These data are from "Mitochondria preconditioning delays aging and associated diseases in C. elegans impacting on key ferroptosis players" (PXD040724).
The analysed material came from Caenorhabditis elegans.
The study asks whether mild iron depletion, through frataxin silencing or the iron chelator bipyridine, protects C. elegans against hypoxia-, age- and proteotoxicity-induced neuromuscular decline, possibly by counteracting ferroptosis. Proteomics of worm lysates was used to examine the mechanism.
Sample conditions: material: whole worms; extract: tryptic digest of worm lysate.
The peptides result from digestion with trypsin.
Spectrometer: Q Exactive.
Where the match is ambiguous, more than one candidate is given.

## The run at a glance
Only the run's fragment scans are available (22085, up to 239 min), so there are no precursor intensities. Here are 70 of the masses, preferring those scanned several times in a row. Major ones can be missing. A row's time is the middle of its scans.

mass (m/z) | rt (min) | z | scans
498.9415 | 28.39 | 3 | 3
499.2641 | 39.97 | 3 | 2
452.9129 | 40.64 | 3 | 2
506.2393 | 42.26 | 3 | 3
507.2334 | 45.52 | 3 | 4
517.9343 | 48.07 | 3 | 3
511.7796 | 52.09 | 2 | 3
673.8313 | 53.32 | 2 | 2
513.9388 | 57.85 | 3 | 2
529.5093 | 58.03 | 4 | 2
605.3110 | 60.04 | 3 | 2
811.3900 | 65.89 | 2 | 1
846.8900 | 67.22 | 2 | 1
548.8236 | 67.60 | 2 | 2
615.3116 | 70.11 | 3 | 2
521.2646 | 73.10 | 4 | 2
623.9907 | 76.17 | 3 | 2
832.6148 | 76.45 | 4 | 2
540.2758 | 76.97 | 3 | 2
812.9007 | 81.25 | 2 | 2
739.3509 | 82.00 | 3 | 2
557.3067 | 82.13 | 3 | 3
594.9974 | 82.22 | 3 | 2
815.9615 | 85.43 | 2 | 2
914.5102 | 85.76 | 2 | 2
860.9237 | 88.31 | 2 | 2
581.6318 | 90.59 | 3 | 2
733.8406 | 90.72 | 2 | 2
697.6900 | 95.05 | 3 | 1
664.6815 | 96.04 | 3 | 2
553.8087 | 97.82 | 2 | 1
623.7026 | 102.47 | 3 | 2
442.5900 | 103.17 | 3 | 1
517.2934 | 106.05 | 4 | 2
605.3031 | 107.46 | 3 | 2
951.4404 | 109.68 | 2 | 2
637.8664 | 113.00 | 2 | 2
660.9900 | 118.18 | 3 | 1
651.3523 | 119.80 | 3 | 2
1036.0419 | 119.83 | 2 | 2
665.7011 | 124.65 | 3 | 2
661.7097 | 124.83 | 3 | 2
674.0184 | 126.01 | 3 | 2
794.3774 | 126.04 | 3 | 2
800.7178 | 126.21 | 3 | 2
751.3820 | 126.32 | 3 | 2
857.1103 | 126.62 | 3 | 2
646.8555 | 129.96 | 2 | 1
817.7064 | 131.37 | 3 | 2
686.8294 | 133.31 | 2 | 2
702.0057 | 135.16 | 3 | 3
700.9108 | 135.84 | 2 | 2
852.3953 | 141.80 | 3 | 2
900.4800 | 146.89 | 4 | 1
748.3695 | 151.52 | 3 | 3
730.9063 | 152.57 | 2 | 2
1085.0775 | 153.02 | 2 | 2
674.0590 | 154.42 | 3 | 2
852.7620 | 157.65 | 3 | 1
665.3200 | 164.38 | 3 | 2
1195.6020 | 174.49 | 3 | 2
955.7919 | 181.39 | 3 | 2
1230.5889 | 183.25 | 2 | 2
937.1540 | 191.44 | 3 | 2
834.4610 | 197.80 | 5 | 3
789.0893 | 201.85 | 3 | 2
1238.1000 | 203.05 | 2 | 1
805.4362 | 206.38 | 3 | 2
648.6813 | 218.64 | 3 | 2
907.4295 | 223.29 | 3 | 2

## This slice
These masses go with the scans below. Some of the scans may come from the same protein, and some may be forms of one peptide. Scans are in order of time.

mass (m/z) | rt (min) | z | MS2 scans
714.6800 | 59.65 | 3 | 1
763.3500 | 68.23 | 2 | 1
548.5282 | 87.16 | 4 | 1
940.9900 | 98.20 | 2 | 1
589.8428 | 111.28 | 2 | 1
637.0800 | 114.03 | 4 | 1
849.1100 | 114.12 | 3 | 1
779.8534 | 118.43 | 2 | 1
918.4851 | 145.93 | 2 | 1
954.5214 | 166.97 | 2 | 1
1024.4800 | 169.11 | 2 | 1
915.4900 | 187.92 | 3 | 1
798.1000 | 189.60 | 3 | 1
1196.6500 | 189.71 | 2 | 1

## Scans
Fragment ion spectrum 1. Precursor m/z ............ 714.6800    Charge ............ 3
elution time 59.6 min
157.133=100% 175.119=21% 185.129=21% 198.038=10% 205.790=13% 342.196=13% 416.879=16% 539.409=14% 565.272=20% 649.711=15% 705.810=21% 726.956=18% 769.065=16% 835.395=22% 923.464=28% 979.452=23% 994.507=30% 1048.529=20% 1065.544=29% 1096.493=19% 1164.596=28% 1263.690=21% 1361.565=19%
Fragment annotation:
a2 157.133
b2 185.129
y8-17 835.395
y9 923.464
y18^2+ 979.452
y10 994.507
y11-17 1048.529
y11 1065.544
y12 1164.596
y13 1263.690
Interpretation: AIENQC[Carbamidomethyl]YVVAAAQTGAHNPK
Certainty: 0.90
From: Nitrilase and fragile histidine triad fusion protein NitFhit (nft-1, O76463)

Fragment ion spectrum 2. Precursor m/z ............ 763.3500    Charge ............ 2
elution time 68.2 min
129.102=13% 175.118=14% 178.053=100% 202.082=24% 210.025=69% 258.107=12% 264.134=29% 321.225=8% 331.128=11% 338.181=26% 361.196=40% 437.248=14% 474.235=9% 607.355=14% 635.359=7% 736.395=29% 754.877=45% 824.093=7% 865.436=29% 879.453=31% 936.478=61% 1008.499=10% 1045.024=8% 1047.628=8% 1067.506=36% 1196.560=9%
Fragment annotation:
y1 175.118
b2 202.082
b3 331.128
y2 338.181
y3 437.248
y5 607.355
y6 736.395
y7 865.436
y8 936.478
y9 1067.506
Interpretation: SNEQMAEEAVVYR
Certainty: 0.99
From: Nitrilase and fragile histidine triad fusion protein NitFhit (nft-1, O76463)

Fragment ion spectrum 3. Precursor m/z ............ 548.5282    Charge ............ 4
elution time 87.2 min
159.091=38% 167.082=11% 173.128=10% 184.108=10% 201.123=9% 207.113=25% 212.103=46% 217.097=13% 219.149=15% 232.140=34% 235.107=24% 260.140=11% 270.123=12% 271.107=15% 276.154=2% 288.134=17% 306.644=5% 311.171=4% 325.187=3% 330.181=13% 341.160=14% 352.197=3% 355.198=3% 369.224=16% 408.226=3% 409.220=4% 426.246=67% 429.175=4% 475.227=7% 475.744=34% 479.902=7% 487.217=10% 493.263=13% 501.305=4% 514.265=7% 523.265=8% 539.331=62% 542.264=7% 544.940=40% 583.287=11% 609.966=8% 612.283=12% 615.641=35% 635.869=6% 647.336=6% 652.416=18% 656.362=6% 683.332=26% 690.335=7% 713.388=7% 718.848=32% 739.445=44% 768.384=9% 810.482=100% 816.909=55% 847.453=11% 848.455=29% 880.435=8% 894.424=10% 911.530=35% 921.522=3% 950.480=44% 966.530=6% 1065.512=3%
Fragment annotation:
a2 207.113
b2-18 217.097
y2 232.140
b2 235.107
y5^2+ 306.644
int(NPV) 311.171
int(LPN) 325.187
b3-18 330.181
int(PNPV) 408.226
y4 475.227
y9^2+ 475.744
b5-17 542.264
y16^3+ 544.940
y5 612.283
b18^3+ 615.641
y13^2+ 690.335
y14^2+ 718.848
y15^2+ 768.384
y16^2+ 816.909
y9 950.480
y10 1065.512
Interpretation: FSLPNPVGGKEDPLGAHQDGR
Certainty: 0.99
From: C-type LECtin (hrg-11.2, Q19853)

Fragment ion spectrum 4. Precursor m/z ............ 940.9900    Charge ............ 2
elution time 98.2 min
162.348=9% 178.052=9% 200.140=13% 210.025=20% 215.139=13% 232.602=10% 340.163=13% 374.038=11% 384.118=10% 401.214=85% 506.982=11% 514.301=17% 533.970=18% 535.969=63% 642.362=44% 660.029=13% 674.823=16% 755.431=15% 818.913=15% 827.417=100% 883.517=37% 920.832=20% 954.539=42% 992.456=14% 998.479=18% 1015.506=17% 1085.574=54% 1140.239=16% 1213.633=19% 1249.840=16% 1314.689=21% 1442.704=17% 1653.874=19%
Fragment annotation:
a2 200.140
int(PNQ) 340.163
y3 401.214
y4 514.301
y5 642.362
y6 755.431
y14-17^2+ 818.913
y14^2+ 827.417
y8 954.539
b9 998.479
y9 1085.574
y10 1213.633
y11 1314.689
Interpretation: NLPNQTQMAQIQLPER
Certainty: 0.99
From: mRNA export factor rae-1 (rae-1, Q93454)

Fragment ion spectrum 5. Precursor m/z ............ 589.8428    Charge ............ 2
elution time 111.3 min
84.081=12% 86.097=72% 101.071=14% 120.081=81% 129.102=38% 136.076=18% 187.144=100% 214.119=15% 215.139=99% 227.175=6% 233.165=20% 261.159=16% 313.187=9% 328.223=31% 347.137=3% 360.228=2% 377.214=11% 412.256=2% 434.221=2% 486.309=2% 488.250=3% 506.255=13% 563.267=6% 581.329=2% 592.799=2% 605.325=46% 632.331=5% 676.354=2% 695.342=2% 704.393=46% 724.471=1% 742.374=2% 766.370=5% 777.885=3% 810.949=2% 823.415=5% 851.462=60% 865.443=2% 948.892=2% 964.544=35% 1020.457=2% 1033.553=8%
Fragment annotation:
imm. L/I 86.097
imm. F 120.081
a2 187.144
b2 215.139
int(LL) 227.175
int(LF-28) 233.165
int(LF) 261.159
b3 328.223
int(LFV) 360.228
y3 377.214
y4-18 488.250
y4 506.255
precursor-17^2+ 581.329
y5 605.325
y6 704.393
y7 851.462
y8 964.544
Interpretation: TLLFVVETTR
Certainty: 0.99
From: C-type LECtin (hrg-11.2, Q19853)
Looks chimeric with: FSQMLKPIFLEASEK, charge 3, m/z 589.98; its peaks: y4 434.221, y5 563.267, y6 676.354, y7 823.415, y9 1033.553

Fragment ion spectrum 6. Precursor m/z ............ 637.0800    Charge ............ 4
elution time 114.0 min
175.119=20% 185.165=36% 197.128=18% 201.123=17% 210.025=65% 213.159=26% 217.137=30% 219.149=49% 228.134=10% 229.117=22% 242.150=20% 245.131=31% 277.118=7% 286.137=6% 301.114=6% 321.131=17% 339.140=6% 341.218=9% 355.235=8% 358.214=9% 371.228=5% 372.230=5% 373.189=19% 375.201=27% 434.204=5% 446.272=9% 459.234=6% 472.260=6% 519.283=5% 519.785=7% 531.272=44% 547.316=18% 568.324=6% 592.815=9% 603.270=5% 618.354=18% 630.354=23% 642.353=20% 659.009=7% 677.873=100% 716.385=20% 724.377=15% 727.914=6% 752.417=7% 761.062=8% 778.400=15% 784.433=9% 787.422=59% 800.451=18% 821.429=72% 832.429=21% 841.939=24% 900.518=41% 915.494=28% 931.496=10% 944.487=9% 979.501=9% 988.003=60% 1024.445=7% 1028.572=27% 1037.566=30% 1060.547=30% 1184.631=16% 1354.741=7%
Fragment annotation:
y1 175.119
a2 219.149
int(IAG) 242.150
b3 375.201
b4 472.260
y9^2+ 519.283
y9^2+ M+1 519.785
y4 531.272
y10^2+ 592.815
y11^2+ 642.353
y12^2+ 677.873
y6 716.385
y14^2+ 784.433
y7 787.422
y15^2+ 841.939
y8 900.518
y9 1037.566
y10 1184.631
y12 1354.741
Interpretation: FVQPVSGFDNVAVFHIAGKPMQR via the M+1 peak
Certainty: 0.20
Alternatives: FVQPVSGFDN[Deamidated]VAVFHIAGKPMQR, 0.10; something else, 0.70
A deamidated peptide is hard to tell from a heavier isotope of the unmodified one.
From: C-type LECtin (hrg-11.2, Q19853), if the peptide is right

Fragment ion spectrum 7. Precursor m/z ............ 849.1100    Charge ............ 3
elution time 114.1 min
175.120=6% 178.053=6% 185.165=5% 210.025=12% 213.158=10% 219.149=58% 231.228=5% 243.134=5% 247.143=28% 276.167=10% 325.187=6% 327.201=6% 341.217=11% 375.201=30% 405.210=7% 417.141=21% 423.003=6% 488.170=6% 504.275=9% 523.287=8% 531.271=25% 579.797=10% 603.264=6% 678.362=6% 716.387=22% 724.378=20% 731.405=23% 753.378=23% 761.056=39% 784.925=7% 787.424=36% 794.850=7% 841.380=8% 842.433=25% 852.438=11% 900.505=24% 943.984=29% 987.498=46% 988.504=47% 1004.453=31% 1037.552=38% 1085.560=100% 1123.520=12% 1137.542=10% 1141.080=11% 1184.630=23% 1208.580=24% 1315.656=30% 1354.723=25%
Fragment annotation:
y1 175.120
a2 219.149
b2 247.143
int(VQP) 325.187
b3 375.201
y4 531.271
y6 716.387
y7 787.424
y8 900.505
y17^2+ 943.984
y18^2+ 987.498
y9 1037.552
y20^2+ 1085.560
y21-17^2+ 1141.080
y10 1184.630
y12 1354.723
Interpretation: FVQPVSGFDNVAVFHIAGKPMQR via the M+1 peak
Certainty: 0.99
From: C-type LECtin (hrg-11.2, Q19853)

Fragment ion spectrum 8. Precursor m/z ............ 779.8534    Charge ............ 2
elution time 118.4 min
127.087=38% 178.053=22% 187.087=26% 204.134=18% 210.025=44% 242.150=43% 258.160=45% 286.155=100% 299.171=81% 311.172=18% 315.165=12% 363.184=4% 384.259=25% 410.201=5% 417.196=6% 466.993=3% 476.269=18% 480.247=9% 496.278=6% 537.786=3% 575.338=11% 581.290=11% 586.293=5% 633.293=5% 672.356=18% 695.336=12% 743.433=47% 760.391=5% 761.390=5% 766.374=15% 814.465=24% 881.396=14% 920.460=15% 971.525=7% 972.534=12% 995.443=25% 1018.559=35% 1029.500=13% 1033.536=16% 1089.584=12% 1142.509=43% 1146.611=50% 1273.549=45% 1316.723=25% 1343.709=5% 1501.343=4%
Fragment annotation:
y2 204.134
a2 258.160
b2 286.155
y3-18 315.165
b3 417.196
y4 480.247
y5 581.290
y6 695.336
y7 766.374
y8 881.396
y9 995.443
y10 1142.509
y11 1273.549
Interpretation: VWMFNDANTFEGK
Certainty: 0.99
From: mRNA export factor rae-1 (rae-1, Q93454)
Looks chimeric with: IQGIGAGFAPAVLDTK, charge 2, m/z 779.44; its peaks: b2 242.150, b3 299.171, y4 476.269, y5 575.338, y7 743.433, y8 814.465, y10 1018.559, y12 1146.611, y14 1316.723

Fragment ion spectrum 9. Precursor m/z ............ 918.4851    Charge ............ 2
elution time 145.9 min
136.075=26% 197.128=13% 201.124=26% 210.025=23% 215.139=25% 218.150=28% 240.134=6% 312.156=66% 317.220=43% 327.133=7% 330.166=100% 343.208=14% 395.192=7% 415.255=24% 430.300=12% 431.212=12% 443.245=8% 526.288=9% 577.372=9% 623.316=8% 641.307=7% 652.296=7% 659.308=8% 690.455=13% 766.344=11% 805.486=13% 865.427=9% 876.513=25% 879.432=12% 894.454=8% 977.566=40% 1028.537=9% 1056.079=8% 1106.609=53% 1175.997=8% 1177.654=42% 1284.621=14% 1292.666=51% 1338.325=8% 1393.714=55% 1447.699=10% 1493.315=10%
Fragment annotation:
b2-18 197.128
y2-17 201.124
b2 215.139
y2 218.150
b3-18 312.156
y3 317.220
b3 330.166
a4 415.255
y4 430.300
int(TDLT) 431.212
b4 443.245
b5-18 526.288
y5 577.372
b6-18 641.307
y6 690.455
y7 805.486
y8 876.513
y9 977.566
y10 1106.609
y11 1177.654
y12 1292.666
y13 1393.714
Interpretation: LTDLTDAETADLFIVAK
Certainty: 0.99
From: Nitrilase and fragile histidine triad fusion protein NitFhit (nft-1, O76463)

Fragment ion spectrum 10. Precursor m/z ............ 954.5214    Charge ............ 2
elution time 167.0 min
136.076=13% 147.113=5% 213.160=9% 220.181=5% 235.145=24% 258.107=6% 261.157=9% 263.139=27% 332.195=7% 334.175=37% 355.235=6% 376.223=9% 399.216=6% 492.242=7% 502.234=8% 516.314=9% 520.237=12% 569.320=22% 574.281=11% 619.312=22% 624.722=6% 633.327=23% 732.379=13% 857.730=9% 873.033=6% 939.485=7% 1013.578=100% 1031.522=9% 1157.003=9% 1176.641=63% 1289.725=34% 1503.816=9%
Fragment annotation:
imm. Y 136.076
y1 147.113
int(VL) 213.160
a2 235.145
int(AAD) 258.107
y2 261.157
b2 263.139
y3 332.195
b3 334.175
int(VALA) 355.235
int(VLY) 376.223
a5 492.242
b5-18 502.234
y5 516.314
b5 520.237
b6 619.312
b7 732.379
y10 1013.578
y11 1176.641
y12 1289.725
y14 1503.816
Interpretation: VYAADVLYPMAVVALANK
Certainty: 0.99
From: mRNA export factor rae-1 (rae-1, Q93454)

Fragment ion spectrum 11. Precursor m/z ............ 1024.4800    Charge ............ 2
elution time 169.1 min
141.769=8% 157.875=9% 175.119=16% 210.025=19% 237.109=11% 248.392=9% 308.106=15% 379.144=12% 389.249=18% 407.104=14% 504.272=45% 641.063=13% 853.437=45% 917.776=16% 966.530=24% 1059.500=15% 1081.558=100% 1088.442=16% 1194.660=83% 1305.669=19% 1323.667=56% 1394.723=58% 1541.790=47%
Fragment annotation:
y1 175.119
int(C[Carbamidomethyl]F) 308.106
int(C[Carbamidomethyl]FA) 379.144
y3 389.249
int(DMC[Carbamidomethyl]) 407.104
y4 504.272
y7 853.437
y8 966.530
y9 1081.558
y10 1194.660
y11-18 1305.669
y11 1323.667
y12 1394.723
y13 1541.790
Interpretation: VDMC[Carbamidomethyl]FAEIDLSYVDTLR via the M+1 peak
Certainty: 0.99
From: Nitrilase and fragile histidine triad fusion protein NitFhit (nft-1, O76463)

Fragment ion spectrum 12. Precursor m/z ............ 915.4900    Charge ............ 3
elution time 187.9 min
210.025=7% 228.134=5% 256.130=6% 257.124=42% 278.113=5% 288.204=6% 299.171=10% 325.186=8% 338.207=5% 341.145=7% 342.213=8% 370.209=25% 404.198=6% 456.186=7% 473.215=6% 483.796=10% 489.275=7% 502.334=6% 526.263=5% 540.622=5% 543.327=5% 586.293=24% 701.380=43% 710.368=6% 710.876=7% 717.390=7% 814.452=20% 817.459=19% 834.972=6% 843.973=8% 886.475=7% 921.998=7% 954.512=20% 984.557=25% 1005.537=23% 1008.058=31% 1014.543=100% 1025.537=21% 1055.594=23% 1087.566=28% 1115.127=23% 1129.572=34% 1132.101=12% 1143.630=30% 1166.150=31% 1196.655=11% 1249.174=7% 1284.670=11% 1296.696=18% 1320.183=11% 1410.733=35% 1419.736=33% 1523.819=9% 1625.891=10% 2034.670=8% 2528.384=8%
Fragment annotation:
int(PSA) 256.130
b3 257.124
y2 288.204
a4 342.213
b4 370.209
y4 502.334
b7 717.390
b8 814.452
y6 817.459
y15^2+ 886.475
y16^2+ 921.998
y7 954.512
y18-17^2+ 1005.537
y8 1025.537
y19^2+ 1087.566
y11 1296.696
y12 1410.733
y13 1523.819
Interpretation: GAQLLSFPSAFTLNTGLAHWETLLR via the M+1 peak
Certainty: 0.99
From: Nitrilase and fragile histidine triad fusion protein NitFhit (nft-1, O76463)

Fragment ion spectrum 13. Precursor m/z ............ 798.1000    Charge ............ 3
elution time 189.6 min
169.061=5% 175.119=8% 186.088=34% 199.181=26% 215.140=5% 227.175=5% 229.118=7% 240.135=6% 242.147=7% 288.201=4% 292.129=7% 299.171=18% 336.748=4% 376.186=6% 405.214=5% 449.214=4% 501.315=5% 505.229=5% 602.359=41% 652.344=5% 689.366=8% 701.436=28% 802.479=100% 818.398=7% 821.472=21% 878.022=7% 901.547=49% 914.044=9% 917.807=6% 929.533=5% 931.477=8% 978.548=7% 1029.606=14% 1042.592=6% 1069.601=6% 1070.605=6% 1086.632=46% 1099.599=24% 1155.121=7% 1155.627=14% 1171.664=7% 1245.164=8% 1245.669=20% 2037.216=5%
Fragment annotation:
b2-17 169.061
y1 175.119
b2 186.088
int(VE) 229.118
y2 288.201
int(QY) 292.129
b3 299.171
int(IFD) 376.186
int(LQY) 405.214
y4 501.315
int(EIFD) 505.229
y5 602.359
b6 689.366
y6 701.436
y7 802.479
b7 818.398
y8 901.547
b8 931.477
y9 1029.606
y10-17 1069.601
y10-17 M+1 1070.605
y10 1086.632
Interpretation: GQLQYVEIFDIGQVTVTNVLR
Certainty: 0.99
From: C-type LECtin (hrg-11.2, Q19853)

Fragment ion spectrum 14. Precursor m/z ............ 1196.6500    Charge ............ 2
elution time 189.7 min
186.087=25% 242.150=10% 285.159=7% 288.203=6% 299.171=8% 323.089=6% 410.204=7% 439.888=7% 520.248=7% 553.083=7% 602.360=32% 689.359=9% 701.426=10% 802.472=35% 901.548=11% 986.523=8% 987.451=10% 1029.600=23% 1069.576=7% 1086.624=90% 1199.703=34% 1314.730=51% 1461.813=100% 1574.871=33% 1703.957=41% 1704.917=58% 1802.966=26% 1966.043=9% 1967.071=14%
Same neutral mass as scan 13, in a different charge state and at about the same time. Recurring here: that scan's b6, y2, y5, y6, y7, y8, y9 and y10.
Fragment annotation:
b2 186.087
int(QL) 242.150
y2 288.203
b3 299.171
b4-17 410.204
y5 602.360
b6 689.359
y6 701.426
y7 802.472
y8 901.548
y9 1029.600
y10 1086.624
y11 1199.703
y12 1314.730
y13 1461.813
y14 1574.871
y15 1703.957
y16 1802.966
y17 1966.043
Interpretation: GQLQYVEIFDIGQVTVTNVLR
Certainty: 0.99
From: C-type LECtin (hrg-11.2, Q19853)

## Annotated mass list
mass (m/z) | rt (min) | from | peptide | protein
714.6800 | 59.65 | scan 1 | AIENQC[Carbamidomethyl]YVVAAAQTGAHNPK | nft-1
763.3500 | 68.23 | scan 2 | SNEQMAEEAVVYR | nft-1
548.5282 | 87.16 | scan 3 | FSLPNPVGGKEDPLGAHQDGR | hrg-11.2
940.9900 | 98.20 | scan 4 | NLPNQTQMAQIQLPER | rae-1
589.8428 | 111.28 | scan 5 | TLLFVVETTR | hrg-11.2
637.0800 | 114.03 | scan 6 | FVQPVSGFDNVAVFHIAGKPMQR via the M+1 peak (only a guess) | hrg-11.2, if the peptide is right
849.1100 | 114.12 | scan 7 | FVQPVSGFDNVAVFHIAGKPMQR via the M+1 peak | hrg-11.2
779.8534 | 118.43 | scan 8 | VWMFNDANTFEGK | rae-1
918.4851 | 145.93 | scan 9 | LTDLTDAETADLFIVAK | nft-1
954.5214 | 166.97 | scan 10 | VYAADVLYPMAVVALANK | rae-1
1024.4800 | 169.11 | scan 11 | VDMC[Carbamidomethyl]FAEIDLSYVDTLR via the M+1 peak | nft-1
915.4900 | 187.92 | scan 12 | GAQLLSFPSAFTLNTGLAHWETLLR via the M+1 peak | nft-1
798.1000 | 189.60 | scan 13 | GQLQYVEIFDIGQVTVTNVLR | hrg-11.2
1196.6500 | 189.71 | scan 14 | GQLQYVEIFDIGQVTVTNVLR | hrg-11.2

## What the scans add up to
- Scans 1, 2, 9, 11 and 12: 5 peptides of Nitrilase and fragile histidine triad fusion protein NitFhit (nft-1, O76463). These scans cover residues 185-209, 212-231, 255-271, 343-359 and 425-437 of its 440 residues.
- Scans 3, 5, 7, 13 and 14: 4 peptides of C-type LECtin (hrg-11.2, Q19853). These scans cover residues 1551-1560 and 1844-1908 of its 2229 residues. Scan 6 may belong here too.
- Scans 4, 8 and 10: 3 peptides of mRNA export factor rae-1 (rae-1, Q93454). These scans cover residues 71-83 and 163-196 of its 373 residues.